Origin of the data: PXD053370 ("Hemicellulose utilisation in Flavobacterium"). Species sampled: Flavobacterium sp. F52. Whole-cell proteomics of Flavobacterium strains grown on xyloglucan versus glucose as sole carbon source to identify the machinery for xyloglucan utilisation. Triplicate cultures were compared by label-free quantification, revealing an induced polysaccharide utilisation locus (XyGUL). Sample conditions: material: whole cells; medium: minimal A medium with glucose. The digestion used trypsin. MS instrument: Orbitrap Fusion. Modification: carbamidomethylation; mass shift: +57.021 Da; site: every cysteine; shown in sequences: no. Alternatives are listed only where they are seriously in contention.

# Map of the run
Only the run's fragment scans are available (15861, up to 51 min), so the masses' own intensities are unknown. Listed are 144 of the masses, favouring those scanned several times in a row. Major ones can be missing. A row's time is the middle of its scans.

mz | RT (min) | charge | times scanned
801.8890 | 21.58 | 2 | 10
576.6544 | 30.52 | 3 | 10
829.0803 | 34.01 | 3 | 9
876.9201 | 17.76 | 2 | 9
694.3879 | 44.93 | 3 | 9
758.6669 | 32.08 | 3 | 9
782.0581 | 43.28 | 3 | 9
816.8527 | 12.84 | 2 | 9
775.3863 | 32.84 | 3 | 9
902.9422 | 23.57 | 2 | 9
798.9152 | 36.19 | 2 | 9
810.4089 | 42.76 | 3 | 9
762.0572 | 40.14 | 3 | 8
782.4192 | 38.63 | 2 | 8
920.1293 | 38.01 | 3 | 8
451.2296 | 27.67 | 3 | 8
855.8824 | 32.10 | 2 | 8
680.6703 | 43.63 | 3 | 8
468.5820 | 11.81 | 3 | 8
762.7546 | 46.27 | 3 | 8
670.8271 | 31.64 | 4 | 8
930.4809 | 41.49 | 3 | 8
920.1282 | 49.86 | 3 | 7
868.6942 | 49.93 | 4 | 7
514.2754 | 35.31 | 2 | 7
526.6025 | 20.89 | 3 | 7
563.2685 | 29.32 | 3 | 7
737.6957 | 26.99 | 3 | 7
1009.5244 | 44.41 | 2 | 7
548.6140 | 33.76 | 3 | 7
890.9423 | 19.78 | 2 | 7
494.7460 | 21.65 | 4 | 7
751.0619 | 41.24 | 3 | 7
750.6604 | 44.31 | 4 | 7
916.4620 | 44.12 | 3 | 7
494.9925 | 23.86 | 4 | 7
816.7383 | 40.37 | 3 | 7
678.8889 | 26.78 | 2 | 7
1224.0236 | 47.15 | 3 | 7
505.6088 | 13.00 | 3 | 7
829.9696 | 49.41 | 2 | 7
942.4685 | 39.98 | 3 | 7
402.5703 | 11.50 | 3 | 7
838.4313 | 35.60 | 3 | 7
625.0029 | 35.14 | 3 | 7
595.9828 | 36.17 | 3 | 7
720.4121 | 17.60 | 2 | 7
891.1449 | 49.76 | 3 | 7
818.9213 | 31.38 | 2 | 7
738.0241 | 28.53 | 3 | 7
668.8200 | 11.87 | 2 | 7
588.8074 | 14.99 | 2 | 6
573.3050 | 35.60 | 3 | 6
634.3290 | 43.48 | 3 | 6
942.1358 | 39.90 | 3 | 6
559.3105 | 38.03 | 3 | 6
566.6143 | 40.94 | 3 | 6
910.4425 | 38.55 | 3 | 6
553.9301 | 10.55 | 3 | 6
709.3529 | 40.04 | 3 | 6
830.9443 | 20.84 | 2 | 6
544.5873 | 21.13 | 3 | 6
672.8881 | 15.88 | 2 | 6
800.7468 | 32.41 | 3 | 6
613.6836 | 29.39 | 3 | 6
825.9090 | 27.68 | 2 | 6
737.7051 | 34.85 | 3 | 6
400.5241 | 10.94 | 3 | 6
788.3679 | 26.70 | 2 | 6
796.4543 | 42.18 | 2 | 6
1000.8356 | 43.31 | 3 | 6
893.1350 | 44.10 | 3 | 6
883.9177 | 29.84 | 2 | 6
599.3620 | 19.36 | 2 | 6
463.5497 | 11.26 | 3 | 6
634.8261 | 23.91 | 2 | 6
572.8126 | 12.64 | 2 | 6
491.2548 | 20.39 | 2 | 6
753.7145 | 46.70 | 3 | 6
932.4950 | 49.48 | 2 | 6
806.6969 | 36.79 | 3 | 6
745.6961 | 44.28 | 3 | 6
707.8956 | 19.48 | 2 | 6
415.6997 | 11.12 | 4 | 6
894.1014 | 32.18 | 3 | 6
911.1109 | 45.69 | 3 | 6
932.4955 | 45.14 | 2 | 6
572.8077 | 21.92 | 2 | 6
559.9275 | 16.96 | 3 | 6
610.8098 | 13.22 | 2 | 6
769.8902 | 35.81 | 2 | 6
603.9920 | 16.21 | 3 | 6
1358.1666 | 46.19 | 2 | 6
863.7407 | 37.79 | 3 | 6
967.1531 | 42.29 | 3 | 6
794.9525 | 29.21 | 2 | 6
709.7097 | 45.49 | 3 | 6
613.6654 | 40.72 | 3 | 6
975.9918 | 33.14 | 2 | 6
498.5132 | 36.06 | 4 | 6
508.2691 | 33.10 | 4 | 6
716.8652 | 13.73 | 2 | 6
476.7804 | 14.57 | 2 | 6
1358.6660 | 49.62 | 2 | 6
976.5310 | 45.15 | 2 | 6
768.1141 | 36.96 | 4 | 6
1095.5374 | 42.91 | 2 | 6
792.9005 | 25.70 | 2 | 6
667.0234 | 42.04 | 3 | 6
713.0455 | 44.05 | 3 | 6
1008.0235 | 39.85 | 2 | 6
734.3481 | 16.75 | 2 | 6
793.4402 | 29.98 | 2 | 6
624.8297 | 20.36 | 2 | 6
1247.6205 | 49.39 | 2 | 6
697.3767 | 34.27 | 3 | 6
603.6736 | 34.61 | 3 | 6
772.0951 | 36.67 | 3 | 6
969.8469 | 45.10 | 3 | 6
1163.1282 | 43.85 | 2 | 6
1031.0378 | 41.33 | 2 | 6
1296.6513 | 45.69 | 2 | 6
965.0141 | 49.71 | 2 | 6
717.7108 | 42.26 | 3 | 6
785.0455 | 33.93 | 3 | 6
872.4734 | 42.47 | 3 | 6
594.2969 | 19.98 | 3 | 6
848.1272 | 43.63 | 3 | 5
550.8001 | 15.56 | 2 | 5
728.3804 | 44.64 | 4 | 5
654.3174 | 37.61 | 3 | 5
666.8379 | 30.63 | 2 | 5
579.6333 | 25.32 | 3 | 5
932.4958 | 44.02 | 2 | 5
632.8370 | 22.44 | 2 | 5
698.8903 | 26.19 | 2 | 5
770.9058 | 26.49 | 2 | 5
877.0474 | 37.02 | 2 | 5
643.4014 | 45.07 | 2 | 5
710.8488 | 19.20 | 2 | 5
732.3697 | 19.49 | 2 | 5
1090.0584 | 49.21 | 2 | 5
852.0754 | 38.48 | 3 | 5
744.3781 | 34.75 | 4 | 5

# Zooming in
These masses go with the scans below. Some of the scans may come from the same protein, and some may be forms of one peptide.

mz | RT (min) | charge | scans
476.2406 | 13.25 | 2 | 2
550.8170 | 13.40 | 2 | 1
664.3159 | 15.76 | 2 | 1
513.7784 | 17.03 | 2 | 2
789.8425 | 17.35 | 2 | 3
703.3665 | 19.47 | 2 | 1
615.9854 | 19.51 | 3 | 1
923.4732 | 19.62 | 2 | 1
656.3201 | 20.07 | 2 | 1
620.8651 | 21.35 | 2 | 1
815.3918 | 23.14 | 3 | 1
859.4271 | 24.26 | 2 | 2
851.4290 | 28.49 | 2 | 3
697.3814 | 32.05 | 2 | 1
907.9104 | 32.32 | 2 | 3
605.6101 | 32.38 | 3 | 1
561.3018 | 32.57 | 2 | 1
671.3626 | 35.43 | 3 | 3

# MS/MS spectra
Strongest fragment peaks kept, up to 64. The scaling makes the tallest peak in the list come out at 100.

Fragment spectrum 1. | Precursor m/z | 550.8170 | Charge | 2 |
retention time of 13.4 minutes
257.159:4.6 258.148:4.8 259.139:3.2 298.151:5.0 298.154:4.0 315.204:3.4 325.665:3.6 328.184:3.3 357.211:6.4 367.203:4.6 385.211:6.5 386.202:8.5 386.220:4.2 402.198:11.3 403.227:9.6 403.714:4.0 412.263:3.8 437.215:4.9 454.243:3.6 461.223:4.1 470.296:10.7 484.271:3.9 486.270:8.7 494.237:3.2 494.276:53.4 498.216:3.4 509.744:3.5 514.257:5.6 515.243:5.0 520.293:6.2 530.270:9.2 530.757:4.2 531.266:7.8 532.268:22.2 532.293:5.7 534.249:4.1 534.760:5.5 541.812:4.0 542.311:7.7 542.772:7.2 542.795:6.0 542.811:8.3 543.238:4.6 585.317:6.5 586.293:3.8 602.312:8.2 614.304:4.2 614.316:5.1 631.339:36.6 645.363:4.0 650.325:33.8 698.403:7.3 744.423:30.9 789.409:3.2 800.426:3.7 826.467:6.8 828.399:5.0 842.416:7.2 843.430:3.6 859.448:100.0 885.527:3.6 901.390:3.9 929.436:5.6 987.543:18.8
Assigned peaks: y3 +QQK (403.227), y4 +E (532.268), y5 +V (631.339), y6 +I (744.423), y7 +D (859.448), y8 +K (987.543), y8^2 (494.276), b3 +IKD (357.211), b4 +I (470.296), b6 +VE (698.403), b7 +Q (826.467), y2-H2O (257.159), y3-NH3 (386.202), y4-H2O (514.257), y4-NH3 (515.243), y5-NH3 (614.316), y7-NH3 (842.416), prec-H2O^2 (541.812), int(DIV) (328.184)
Possible peptides:
1) IKDIVEQQK	0.99

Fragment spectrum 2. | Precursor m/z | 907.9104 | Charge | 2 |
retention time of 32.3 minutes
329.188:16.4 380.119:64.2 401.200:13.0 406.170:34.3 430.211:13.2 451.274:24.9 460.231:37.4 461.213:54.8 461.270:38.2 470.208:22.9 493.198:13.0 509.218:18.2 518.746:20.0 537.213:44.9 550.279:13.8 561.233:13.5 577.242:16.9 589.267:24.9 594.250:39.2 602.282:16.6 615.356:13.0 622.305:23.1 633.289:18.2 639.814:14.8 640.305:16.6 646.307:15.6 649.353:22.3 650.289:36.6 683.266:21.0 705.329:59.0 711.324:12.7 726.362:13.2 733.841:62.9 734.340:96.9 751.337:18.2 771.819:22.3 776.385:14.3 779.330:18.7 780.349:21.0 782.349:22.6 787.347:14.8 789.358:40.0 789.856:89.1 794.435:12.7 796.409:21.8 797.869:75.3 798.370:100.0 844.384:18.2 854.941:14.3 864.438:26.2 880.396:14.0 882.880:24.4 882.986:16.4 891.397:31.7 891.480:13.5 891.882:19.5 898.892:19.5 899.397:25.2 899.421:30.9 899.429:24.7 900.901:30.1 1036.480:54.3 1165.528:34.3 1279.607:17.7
Assigned peaks: y3 +GPR (329.188), y4 +M (460.231), y5 +E (589.267), y7 +FK (864.438), y9 +GD (1036.480), y9^2 (518.746), y10 +E (1165.528), y11^2 +I (639.814), y12^2 +M (705.329), y13^2 +G (733.841), y14^2 +Q (797.869), b4 (406.170), b5 +M (537.213), b6 +I (650.289), b7 +E (779.330), y14-NH3^2 (789.358), a5 (509.218), a7 (751.337), prec-NH3^2 (899.397), int(QGMI) (430.211), y13^2 M+1 (734.340), y14^2 M+1 (798.370)
Possible peptides:
1) GYQGMIEGDFKEMGPR	0.99

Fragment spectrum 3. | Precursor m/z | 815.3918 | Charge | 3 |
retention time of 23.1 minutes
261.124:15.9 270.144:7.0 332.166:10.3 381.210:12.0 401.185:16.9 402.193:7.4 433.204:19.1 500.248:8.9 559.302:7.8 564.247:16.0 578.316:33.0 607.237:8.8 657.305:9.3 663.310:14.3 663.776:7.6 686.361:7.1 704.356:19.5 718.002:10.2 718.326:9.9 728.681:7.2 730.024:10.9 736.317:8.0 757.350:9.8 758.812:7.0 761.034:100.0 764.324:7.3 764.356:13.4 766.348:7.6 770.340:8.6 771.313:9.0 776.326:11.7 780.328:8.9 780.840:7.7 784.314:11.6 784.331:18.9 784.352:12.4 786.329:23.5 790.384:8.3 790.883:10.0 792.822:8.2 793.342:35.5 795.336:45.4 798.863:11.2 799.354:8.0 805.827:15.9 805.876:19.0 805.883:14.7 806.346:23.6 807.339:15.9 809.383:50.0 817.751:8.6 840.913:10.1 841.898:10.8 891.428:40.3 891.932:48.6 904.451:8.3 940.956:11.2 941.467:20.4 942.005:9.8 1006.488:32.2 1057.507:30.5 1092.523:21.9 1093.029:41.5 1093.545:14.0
Assigned peaks: y3 +SFK (381.210), y6 +PAH (686.361), y10^2 (578.316), y12^2 +HD (704.356), y14^2 +GD (790.384), y15^2 +T (840.913), y16^2 +T (891.428), y17^2 +V (940.956), y18^2 +M (1006.488), y20^2 +AT (1092.523), y21^3 +P (761.034), b2 +YP (261.124), b3 +A (332.166), b4 +T (433.204), b5 +M (564.247), b6 +V (663.310), b7 +T (764.356), b14^2 (780.840), prec-H2O^3 (809.383), int(PAT) (270.144), int(PATM) (401.185), y14^2 M+1 (790.883), y16^2 M+1 (891.932), y20^2 M+1 (1093.029)
Possible peptides:
1) YPATMVTTGDHDDRVVPAHSFK	0.99

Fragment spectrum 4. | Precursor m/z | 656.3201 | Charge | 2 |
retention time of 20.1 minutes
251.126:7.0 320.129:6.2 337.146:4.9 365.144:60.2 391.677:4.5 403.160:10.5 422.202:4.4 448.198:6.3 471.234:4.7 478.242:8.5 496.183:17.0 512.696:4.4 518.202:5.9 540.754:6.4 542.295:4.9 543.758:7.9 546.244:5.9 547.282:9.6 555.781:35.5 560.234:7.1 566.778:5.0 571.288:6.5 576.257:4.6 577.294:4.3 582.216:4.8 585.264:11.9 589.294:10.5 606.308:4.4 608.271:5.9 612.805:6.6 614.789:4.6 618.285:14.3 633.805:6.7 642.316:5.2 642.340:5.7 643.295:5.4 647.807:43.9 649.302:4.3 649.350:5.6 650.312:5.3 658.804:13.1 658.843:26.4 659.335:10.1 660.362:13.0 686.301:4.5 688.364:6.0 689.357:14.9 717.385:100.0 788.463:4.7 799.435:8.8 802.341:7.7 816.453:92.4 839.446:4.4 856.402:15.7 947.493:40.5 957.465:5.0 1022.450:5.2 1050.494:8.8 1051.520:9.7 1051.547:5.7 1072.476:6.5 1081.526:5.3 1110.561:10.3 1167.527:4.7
Assigned peaks: y4 (547.282), y5 +L (660.362), y6 +G (717.385), y7 +V (816.453), y8 +M (947.493), y9 +Y (1110.561), y9^2 (555.781), y10^2 +N (612.805), b3 +SNY (365.144), b4 +M (496.183), b9 (1050.494), y7-NH3 (799.435), a3 (337.146), prec-NH3^2 (647.807)
Possible peptides:
1) SNYMVGLREDK	0.99

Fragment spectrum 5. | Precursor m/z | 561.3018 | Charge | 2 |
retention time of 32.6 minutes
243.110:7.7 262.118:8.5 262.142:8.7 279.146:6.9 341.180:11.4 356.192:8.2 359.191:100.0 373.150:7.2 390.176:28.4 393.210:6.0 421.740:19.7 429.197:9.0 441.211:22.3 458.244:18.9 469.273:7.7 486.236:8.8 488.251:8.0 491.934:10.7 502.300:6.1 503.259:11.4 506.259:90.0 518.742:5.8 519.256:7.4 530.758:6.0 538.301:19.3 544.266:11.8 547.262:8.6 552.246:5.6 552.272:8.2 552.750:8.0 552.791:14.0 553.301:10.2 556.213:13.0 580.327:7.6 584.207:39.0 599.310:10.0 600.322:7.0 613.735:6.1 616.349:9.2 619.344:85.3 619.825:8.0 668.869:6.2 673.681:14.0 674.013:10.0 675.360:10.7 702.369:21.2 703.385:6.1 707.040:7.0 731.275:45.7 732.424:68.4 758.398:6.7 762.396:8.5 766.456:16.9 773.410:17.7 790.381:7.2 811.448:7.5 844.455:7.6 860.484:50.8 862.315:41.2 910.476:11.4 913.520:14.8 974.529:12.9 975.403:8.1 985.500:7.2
Assigned peaks: y2 +DK (262.142), y3 +P (359.191), y4 +F (506.259), y5 +I (619.344), y6 +I (732.424), y8 +NQ (974.529), b2 +FN (262.118), b3 +Q (390.176), b4 +I (503.259), b5 +I (616.349), y3-H2O (341.180), y4-H2O (488.251), y7-H2O^2 (421.740), b3-NH3 (373.150), b4-NH3 (486.236), b5-NH3 (599.310), prec-NH3^2 (552.791), int(NQ) (243.110), int(NQI) (356.192), int(NQII) (469.273), int(QIIF) (502.300)
Possible peptides:
1) FNQIIFPDK	0.99

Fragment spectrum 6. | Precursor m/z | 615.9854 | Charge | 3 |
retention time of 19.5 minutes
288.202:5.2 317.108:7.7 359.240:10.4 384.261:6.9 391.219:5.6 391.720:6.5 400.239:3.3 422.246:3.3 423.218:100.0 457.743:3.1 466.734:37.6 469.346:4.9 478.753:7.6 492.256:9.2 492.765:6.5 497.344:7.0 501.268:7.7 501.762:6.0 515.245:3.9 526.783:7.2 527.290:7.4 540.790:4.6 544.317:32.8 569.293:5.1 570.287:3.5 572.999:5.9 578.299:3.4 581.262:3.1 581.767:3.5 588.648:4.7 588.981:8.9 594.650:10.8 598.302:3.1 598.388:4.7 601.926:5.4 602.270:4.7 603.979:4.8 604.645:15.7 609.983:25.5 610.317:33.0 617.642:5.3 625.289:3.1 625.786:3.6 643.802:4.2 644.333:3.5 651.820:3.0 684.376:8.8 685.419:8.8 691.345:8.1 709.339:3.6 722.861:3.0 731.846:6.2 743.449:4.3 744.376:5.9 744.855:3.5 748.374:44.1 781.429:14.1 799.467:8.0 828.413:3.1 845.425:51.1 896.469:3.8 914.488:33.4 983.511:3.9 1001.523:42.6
Assigned peaks: y2 +IR (288.202), y3 +A (359.240), y5 +NA (544.317), y6 +M[Oxidation] (691.345), y7 +G (748.374), y8 +P (845.425), y8^2 (423.218), y9^2 +S (466.734), y12^2 +GGD (581.262), y15^2 +LTS (731.846), b4 (384.261), b5 +L (497.344), b6 +T (598.388), b7 +S (685.419), b9 +GG (799.467), b9^2 (400.239), b10 +D (914.488), b10^2 (457.743), b11 +S (1001.523), b11^2 (501.268), b13^2 +PG (578.299), b14^2 +M[Oxidation] (651.820), y5-NH3 (527.290), y7-CH4SO (684.376), y8-CH4SO (781.429), y8-NH3 (828.413), y8-CH4SO^2 (391.219), y10-H2O^2 (515.245), b9-NH3^2 (391.720), b10-H2O (896.469), b11-H2O (983.511), b11-H2O^2 (492.256), b12-H2O^2 (540.790), b13-H2O^2 (569.293), a5 (469.346), prec-CH4SO^3 (594.650), prec-H2O^3 (609.983), prec-NH3^3 (610.317), int(SGGD) (317.108), y12^2 M+1 (581.767)
Possible peptides:
1) KVGVLTSGGDSPGM[Oxidation]NAAIR	0.99

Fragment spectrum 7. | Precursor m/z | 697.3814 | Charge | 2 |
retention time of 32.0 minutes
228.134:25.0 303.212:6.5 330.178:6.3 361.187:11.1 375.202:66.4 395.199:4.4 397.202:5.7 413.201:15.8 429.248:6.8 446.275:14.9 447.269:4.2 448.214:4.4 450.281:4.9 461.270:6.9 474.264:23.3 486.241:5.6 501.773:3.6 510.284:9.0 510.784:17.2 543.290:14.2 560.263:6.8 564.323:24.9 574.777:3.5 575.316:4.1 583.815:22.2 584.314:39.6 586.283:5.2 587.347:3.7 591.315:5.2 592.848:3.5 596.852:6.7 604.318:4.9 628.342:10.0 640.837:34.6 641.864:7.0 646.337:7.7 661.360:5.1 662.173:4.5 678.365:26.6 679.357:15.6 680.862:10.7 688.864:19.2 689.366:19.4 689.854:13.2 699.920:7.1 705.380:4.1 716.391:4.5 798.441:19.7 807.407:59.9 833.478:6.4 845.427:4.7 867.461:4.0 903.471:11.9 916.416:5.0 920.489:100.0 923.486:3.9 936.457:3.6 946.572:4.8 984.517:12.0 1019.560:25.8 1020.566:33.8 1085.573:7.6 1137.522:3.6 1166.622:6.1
Assigned peaks: y2 +KR (303.212), y3 +F (450.281), y4 +N (564.323), y5 +N (678.365), y6 +E (807.407), y7 +L (920.489), y8 +V (1019.560), y8^2 (510.284), y9 +F (1166.622), y9^2 (583.815), y10^2 +N (640.837), b2 +LN (228.134), b3 +F (375.202), b4 +V (474.264), b5 +L (587.347), b6 +E (716.391), y6-H2O^2 (395.199), y7-NH3 (903.471), y8-NH3^2 (501.773), a4 (446.275), prec-NH3^2 (688.864), int(NFV) (361.187), prec-NH3^2 M+1 (689.366)
Possible peptides:
1) LNFVLENNFKR	0.99

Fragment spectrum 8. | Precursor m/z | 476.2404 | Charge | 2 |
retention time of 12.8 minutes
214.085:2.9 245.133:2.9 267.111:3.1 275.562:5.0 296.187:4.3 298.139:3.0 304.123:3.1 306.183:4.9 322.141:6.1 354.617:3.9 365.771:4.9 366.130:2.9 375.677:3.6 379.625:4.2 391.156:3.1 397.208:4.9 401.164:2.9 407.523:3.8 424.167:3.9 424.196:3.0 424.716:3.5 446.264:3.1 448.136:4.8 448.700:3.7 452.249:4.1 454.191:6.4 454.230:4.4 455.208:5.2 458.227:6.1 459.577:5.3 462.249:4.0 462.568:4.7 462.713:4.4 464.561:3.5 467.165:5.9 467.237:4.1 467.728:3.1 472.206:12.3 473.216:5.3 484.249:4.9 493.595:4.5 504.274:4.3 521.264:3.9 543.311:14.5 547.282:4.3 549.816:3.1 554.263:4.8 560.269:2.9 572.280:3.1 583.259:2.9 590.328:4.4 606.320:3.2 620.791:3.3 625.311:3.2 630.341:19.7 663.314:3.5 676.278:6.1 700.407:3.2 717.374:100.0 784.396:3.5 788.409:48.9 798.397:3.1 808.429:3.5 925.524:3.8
Assigned peaks: y4 (446.264), y5 +P (543.311), y6 +S (630.341), y7 +S (717.374), y8 +A (788.409), b3 +YAS (322.141), b3-H2O (304.123), b4-H2O (391.156), prec-H2O^2 (467.237), prec-NH3^2 (467.728), int(PEA) (298.139), int(PEAV) (397.208), int(SSPE) (401.164)
Possible peptides:
1) YASSPEAVK	0.99

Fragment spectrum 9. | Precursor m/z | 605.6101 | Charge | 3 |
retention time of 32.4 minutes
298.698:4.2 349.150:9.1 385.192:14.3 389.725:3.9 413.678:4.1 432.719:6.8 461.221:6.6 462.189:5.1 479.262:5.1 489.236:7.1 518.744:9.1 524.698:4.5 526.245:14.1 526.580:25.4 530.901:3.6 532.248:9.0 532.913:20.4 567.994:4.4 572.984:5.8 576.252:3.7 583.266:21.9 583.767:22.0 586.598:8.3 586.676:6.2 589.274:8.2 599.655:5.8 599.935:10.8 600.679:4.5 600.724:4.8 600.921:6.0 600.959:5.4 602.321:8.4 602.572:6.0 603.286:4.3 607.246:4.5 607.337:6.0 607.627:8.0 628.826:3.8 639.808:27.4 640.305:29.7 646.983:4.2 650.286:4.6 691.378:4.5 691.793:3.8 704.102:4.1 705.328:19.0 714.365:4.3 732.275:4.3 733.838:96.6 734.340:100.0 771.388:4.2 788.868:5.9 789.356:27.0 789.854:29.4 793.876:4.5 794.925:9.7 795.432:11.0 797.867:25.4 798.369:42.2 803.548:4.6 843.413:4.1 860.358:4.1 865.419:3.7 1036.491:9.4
Same neutral mass as scan 2, at another charge and at about the same time. The peaks in common include that scan's y5, y9, y9^2, y11^2, y12^2, y13^2 and y14^2.
Assigned peaks: y5 (589.274), y7^2 +FK (432.719), y9 +GD (1036.491), y9^2 (518.744), y10^2 +E (583.266), y11^2 +I (639.808), y12^2 +M (705.328), y13^2 +G (733.838), y14^2 +Q (797.867), y14^3 (532.248), y15^3 +Y (586.598), b3 +GYQ (349.150), y14-H2O^2 (788.868), y14-NH3^2 (789.356), prec-NH3^3 (599.935), y10^2 M+1 (583.767), y11^2 M+1 (640.305), y13^2 M+1 (734.340), y14-NH3^2 M+1 (789.854), y14^2 M+1 (798.369)
Possible peptides:
1) GYQGMIEGDFKEMGPR	0.99

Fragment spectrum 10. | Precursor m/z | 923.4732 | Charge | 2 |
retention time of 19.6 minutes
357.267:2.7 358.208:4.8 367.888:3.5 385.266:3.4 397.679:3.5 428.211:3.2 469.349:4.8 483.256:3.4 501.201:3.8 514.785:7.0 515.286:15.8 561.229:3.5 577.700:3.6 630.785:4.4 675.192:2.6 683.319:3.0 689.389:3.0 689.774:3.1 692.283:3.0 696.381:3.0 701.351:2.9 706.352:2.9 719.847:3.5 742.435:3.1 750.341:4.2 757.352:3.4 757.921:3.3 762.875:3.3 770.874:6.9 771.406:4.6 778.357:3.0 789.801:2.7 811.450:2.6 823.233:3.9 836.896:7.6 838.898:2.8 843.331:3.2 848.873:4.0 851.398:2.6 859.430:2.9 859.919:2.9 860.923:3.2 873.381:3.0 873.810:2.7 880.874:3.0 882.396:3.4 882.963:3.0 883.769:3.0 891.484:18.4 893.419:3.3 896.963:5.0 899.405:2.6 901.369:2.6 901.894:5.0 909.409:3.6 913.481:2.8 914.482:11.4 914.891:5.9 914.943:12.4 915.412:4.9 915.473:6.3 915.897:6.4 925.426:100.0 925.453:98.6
Assigned peaks: y18^2 (859.430), b8 (742.435), b10 +GD (914.482), b17-H2O^2 (770.874), prec-CH4SO^2 (891.484)
Possible peptides:
1) KVGVLTSGGDSPGM[Oxidation]NAAIR	0.60

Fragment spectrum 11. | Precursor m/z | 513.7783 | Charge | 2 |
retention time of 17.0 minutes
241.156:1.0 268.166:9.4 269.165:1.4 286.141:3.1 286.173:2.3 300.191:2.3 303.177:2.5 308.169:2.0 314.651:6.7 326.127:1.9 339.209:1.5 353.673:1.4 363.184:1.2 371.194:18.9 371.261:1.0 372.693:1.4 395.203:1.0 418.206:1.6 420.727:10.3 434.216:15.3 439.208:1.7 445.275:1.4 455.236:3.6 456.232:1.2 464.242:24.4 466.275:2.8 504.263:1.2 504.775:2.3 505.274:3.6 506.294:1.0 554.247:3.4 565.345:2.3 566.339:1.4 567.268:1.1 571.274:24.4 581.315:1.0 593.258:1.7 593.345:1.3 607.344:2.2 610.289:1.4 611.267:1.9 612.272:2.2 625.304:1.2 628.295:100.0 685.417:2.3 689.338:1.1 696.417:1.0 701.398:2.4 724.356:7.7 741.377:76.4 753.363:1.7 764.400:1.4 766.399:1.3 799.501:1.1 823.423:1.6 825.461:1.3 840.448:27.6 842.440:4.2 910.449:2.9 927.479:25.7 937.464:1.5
Assigned peaks: y2 +QR (303.177), y3 +M (434.216), y4 +H (571.274), y4^2 (286.141), y5 +G (628.295), y5^2 (314.651), y6 +L (741.377), y6^2 (371.194), y7 +V (840.448), y7^2 (420.727), y8 +S (927.479), y8^2 (464.242), b3 +VSV (286.173), y4-NH3 (554.247), y5-NH3 (611.267), y6-NH3 (724.356), y7-NH3 (823.423), y8-NH3 (910.449), y8-H2O^2 (455.236), b3-H2O (268.166), b8-NH3^2 (418.206), prec-H2O^2 (504.775), int(SVL) (300.191), int(LGH) (308.169), int(GHM) (326.127), int(LGHM) (439.208)
Possible peptides:
1) VSVLGHMQR	0.99

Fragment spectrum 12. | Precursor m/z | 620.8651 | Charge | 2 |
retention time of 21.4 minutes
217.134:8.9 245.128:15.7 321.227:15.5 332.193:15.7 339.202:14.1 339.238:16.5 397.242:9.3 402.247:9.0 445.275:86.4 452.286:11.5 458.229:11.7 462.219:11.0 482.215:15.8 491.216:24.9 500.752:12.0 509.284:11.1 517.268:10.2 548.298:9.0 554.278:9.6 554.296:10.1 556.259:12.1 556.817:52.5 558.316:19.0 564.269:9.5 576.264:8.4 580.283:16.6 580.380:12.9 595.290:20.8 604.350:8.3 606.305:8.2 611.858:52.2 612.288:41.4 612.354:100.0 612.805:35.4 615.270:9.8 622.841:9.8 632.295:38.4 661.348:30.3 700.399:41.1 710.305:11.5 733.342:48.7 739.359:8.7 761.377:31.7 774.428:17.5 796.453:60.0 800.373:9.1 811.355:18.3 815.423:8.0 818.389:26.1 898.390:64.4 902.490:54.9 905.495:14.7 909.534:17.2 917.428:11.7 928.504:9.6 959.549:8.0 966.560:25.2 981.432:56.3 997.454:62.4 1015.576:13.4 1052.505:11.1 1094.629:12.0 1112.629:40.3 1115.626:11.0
Assigned peaks: y3 +GQK (332.193), y4 +I (445.275), y6 +TD (661.348), y7 +L (774.428), y8 +Q (902.490), y9 +I (1015.576), y10 +P (1112.629), y10^2 (556.817), b3 +KPI (339.238), b5 +QL (580.380), b7 +TD (796.453), b8 +I (909.534), b9 +G (966.560), b10 +Q (1094.629), y10-NH3^2 (548.298), b3-H2O (321.227), prec-H2O^2 (611.858), prec-NH3^2 (612.354), int(PIQ) (339.202), int(PIQL) (452.286)
Possible peptides:
1) KPIQLTDIGQK	0.99

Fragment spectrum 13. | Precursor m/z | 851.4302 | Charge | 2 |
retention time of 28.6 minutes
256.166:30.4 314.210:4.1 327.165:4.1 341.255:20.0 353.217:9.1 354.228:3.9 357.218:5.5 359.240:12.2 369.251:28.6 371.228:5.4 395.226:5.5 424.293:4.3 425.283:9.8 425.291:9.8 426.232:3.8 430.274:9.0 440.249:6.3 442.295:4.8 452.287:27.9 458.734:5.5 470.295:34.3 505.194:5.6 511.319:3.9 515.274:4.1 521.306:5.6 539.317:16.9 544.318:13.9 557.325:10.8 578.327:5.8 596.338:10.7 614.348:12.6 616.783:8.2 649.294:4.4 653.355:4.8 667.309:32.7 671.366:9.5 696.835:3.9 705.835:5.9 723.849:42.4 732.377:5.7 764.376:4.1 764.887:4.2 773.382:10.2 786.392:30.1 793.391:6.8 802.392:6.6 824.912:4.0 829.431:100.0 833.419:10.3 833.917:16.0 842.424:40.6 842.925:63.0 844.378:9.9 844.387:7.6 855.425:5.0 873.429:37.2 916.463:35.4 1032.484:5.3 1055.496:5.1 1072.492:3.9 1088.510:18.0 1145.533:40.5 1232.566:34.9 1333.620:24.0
Assigned peaks: y3 +AIR (359.240), y4 +A (430.274), y5 +N (544.318), y7 +GM (732.377), y8 +P (829.431), y9 +S (916.463), y9^2 (458.734), y11 +GD (1088.510), y12 +G (1145.533), y13 +S (1232.566), y13^2 (616.783), y14 +T (1333.620), y14^2 (667.309), y15^2 +L (723.849), y16^2 +V (773.382), b3 +VGV (256.166), b4 +L (369.251), b5 +T (470.295), b6 +S (557.325), b7 +G (614.348), b8 +G (671.366), b9 +D (786.392), b10 +S (873.429), y16-H2O^2 (764.376), y17-NH3^2 (793.391), b5-H2O (452.287), b6-H2O (539.317), b7-H2O (596.338), b8-H2O (653.355), b10-H2O (855.425), a4 (341.255), prec-H2O^2 (842.424), prec-NH3^2 (842.925), int(GVLT) (371.228)
Possible peptides:
1) VGVLTSGGDSPGMNAAIR	0.99

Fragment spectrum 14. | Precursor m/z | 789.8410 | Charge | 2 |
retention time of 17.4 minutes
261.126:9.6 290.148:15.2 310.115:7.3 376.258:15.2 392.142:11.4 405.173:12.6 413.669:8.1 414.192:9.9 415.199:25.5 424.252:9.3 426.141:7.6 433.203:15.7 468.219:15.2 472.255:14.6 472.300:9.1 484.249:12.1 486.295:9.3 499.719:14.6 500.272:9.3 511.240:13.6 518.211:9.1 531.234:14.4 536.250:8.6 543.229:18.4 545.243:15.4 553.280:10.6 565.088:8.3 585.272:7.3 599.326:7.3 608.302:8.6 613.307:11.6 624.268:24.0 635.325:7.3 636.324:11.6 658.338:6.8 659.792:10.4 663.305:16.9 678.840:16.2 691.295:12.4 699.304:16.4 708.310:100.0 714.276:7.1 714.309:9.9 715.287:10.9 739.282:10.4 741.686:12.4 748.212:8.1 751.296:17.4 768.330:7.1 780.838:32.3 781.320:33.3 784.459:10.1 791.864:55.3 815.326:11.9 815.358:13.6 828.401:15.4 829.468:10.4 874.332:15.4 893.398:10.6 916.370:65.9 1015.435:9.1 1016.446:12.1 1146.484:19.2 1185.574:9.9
Compared with scan 3, this peptide measures about 865.49 Da lighter. The peaks in common include that scan's b2, b4 and b6. Moved by the same mass, divided by the ion's charge: scan 3's y20^2 to 659.792 (y12^2 here).
Assigned peaks: y2 +DR (290.148), y3 +D (405.173), y6 +GDH (714.276), y7 +T (815.326), y8 +T (916.370), y9 +V (1015.435), y10 +M (1146.484), y11^2 +T (624.268), y12^2 +A (659.792), y13^2 +P (708.310), b2 +YP (261.126), b4 +AT (433.203), b6 +MV (663.305), y9-NH3^2 (499.719), y13-H2O^2 (699.304), b4-H2O (415.199), prec-H2O^2 (780.838), prec-NH3^2 (781.320), int(GDH) (310.115)
Possible peptides:
1) YPATMVTTGDHDDR	0.99

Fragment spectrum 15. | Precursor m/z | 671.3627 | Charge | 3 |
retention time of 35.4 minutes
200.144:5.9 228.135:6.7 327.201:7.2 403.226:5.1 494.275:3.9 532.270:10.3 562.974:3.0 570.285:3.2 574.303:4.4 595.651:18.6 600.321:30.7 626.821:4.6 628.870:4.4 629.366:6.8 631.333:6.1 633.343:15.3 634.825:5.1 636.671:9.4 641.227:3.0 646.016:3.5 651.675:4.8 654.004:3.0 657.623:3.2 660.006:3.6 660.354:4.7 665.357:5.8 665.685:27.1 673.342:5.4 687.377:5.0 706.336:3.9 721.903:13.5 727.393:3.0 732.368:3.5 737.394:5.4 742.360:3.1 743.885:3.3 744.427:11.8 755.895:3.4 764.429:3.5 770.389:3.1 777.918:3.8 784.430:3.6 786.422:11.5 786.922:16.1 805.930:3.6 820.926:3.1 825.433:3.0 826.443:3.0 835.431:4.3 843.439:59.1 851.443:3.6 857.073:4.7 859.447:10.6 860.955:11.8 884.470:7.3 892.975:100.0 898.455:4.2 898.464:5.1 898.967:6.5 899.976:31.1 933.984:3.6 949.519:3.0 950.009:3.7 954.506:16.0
Against scan 1, the neutral mass is about 911.45 Da heavier. Shared peaks include that scan's y3, y4, y5, y6, y7 and y8^2.
Assigned peaks: y3 +QQK (403.226), y4 +E (532.270), y5 +V (631.333), y6 +I (744.427), y7 +D (859.447), y8^2 +K (494.275), y10^2 +RI (628.870), y12^2 +AD (721.903), y13^2 +E (786.422), y14^2 +N (843.439), y15^2 +V (892.975), y15^3 (595.651), y16^2 +I (949.519), y16^3 (633.343), b2 +NI (228.135), b3 +V (327.201), b5 +NE (570.285), b11^2 (634.825), y6-NH3 (727.393), y13-NH3^2 (777.918), y15-NH3^2 (884.470), b15-NH3^2 (860.955), prec-H2O^3 (665.357), prec-NH3^3 (665.685), y10^2 M+1 (629.366), y13^2 M+1 (786.922)
Possible peptides:
1) NIVNEADRIKDIVEQQK	0.99

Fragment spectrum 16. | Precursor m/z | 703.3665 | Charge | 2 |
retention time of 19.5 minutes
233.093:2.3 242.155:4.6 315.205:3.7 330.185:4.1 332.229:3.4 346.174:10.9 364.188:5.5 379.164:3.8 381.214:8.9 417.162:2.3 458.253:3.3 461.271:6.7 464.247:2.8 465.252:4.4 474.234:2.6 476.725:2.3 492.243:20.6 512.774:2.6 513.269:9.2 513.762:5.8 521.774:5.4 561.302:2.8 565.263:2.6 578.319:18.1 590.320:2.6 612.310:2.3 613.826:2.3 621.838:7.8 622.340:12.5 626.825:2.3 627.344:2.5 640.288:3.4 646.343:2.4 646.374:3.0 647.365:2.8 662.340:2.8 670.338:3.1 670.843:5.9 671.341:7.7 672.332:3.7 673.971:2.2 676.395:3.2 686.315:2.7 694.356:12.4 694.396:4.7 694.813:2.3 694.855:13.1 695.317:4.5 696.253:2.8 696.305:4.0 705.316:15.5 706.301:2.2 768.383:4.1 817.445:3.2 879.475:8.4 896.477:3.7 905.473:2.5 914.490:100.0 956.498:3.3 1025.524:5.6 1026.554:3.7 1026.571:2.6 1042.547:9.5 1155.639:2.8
Assigned peaks: y3 +GKK (332.229), y4 +E (461.271), y5 +E (590.320), y7 +NL (817.445), y8 +P (914.490), y9 +Q (1042.547), y9^2 (521.774), y10 +I (1155.639), y10^2 (578.319), y11^2 +S (621.838), b3 +YSI (364.188), b4 +Q (492.243), y3-NH3 (315.205), y8-H2O (896.477), y9-NH3 (1025.524), y9-H2O^2 (512.774), y9-NH3^2 (513.269), b2-H2O (233.093), b3-H2O (346.174), b4-H2O (474.234), b6-NH3 (686.315), a4 (464.247), prec-H2O^2 (694.356), prec-NH3^2 (694.855), int(PNLEEG) (640.288)
Possible peptides:
1) YSIQPNLEEGKK	0.99

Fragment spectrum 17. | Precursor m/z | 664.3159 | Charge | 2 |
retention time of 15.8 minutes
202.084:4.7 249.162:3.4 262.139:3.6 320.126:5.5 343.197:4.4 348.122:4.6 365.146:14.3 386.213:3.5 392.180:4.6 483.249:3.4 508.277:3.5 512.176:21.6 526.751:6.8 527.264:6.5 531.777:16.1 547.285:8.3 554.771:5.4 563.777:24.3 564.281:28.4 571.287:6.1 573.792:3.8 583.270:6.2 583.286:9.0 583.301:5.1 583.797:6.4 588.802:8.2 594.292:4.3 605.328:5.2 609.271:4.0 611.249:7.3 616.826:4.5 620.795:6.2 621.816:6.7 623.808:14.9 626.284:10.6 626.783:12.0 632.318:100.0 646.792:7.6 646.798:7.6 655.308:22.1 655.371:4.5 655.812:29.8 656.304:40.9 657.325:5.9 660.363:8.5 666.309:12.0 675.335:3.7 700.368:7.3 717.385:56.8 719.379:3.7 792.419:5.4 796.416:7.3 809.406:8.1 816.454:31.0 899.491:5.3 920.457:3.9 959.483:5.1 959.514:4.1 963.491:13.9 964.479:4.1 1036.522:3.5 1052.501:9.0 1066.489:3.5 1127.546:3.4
Against scan 4, the neutral mass is about 15.99 Da heavier. Shared peaks include that scan's b3, y4, y5, y6 and y7. Shifted by that mass, divided by the ion's charge: scan 4's b4 to 512.176, b9 to 1066.489, y8 to 963.491, y9^2 to 563.777, y10^2 to 620.795.
Assigned peaks: y2 +DK (262.139), y4 +RE (547.285), y5 +L (660.363), y6 +G (717.385), y7 +V (816.454), y8 +M[Oxidation] (963.491), y9^2 +Y (563.777), y10^2 +N (620.795), b2 +SN (202.084), b3 +Y (365.146), b4 +M[Oxidation] (512.176), b5 +V (611.249), b9 (1066.489), y6-NH3 (700.368), y8-CH4SO (899.491), y9-CH4SO^2 (531.777), y9-H2O^2 (554.771), y10-CH4SO^2 (588.802), b3-NH3 (348.122), prec-CH4SO^2 (632.318), prec-H2O^2 (655.308), prec-NH3^2 (655.812), y9^2 M+1 (564.281)
Possible peptides:
1) SNYM[Oxidation]VGLREDK	0.99

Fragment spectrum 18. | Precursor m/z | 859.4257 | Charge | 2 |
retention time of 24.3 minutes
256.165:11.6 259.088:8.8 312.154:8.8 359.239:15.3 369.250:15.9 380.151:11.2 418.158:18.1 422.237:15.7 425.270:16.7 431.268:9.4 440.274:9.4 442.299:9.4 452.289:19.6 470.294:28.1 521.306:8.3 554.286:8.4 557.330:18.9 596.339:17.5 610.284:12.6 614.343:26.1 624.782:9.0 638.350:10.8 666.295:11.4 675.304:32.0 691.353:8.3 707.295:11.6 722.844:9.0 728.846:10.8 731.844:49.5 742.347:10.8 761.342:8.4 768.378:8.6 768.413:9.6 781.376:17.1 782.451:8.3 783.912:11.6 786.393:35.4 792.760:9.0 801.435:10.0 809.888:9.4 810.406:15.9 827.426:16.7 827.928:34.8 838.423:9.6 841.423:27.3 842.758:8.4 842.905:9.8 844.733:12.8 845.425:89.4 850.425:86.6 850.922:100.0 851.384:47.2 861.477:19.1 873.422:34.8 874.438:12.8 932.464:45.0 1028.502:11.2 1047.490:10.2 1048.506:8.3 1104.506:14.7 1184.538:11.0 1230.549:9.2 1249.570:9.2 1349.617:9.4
Against scan 13, the neutral mass is about 15.99 Da heavier. Shared peaks include scan 13's b3, b4, b5, b6, b7, b9, b10 and y3. Shifted by that mass, divided by the ion's charge: that scan's y8 to 845.425, y9 to 932.464, y11 to 1104.506, y13^2 to 624.782, y14 to 1349.617.
Assigned peaks: y3 +AIR (359.239), y6 +M[Oxidation]NA (691.353), y8 +PG (845.425), y9 +S (932.464), y10 +D (1047.490), y11 +G (1104.506), y13^2 +SG (624.782), y14 +T (1349.617), y14^2 (675.304), y15^2 +L (731.844), y16^2 +V (781.376), y17^2 +G (809.888), b3 +VGV (256.165), b4 +L (369.250), b5 +T (470.294), b6 +S (557.330), b7 +G (614.343), b9 +GD (786.393), b10 +S (873.422), y13-H2O (1230.549), y14-H2O^2 (666.295), y15-H2O^2 (722.844), b5-H2O (452.289), b7-H2O (596.339), b9-H2O (768.378), a5 (442.299), prec-CH4SO^2 (827.426), prec-H2O^2 (850.425), prec-NH3^2 (850.922)
Possible peptides:
1) VGVLTSGGDSPGM[Oxidation]NAAIR	0.99

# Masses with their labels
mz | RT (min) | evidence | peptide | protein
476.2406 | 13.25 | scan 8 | YASSPEAVK | kduI
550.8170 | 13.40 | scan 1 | IKDIVEQQK | LysR family transcriptional regulator (A0A444W4X2)
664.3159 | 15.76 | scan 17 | SNYM[Oxidation]VGLREDK | pfkA
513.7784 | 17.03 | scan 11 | VSVLGHMQR | pfkA
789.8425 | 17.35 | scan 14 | YPATMVTTGDHDDR | prolyl oligopeptidase (A0A444W2Z1)
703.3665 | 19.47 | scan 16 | YSIQPNLEEGKK | -
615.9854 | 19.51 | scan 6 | KVGVLTSGGDSPGM[Oxidation]NAAIR | pfkA
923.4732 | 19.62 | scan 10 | KVGVLTSGGDSPGM[Oxidation]NAAIR (uncertain) | pfkA, if the peptide is right
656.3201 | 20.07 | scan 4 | SNYMVGLREDK | pfkA
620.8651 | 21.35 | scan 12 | KPIQLTDIGQK | LysR family transcriptional regulator (A0A444W4X2)
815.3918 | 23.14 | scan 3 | YPATMVTTGDHDDRVVPAHSFK | prolyl oligopeptidase (A0A444W2Z1)
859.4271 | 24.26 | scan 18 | VGVLTSGGDSPGM[Oxidation]NAAIR | pfkA
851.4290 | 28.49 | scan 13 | VGVLTSGGDSPGMNAAIR | pfkA
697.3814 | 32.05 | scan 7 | LNFVLENNFKR | asnS
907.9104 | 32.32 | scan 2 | GYQGMIEGDFKEMGPR | pfkA
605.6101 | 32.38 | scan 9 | GYQGMIEGDFKEMGPR | pfkA
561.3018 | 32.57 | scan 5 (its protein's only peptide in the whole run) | FNQIIFPDK | Lipoprotein (A0A444W4U6) (rests on one peptide)
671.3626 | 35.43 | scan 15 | NIVNEADRIKDIVEQQK | LysR family transcriptional regulator (A0A444W4X2)

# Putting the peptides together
- Scans 1, 12 and 15: 3 peptides of LysR family transcriptional regulator (NU08_0357, A0A444W4X2, Flavobacterium anhuiense). These scans cover residues 53-63 and 70-86 of its 315 residues.
- Scans 2, 4, 6, 9, 11, 13, 17 and 18: 5 peptides of ATP-dependent 6-phosphofructokinase (pfkA, A0A1G5HEW4, Flavobacterium anhuiense). These scans cover residues 7-25, 44-59, 253-261 and 289-299 of its 328 residues. Scan 10 may belong here too.
- Scans 3 and 14: 2 peptides of prolyl oligopeptidase (NU08_0900, A0A444W2Z1, Flavobacterium anhuiense). These scans cover residues 624-645 of its 702 residues.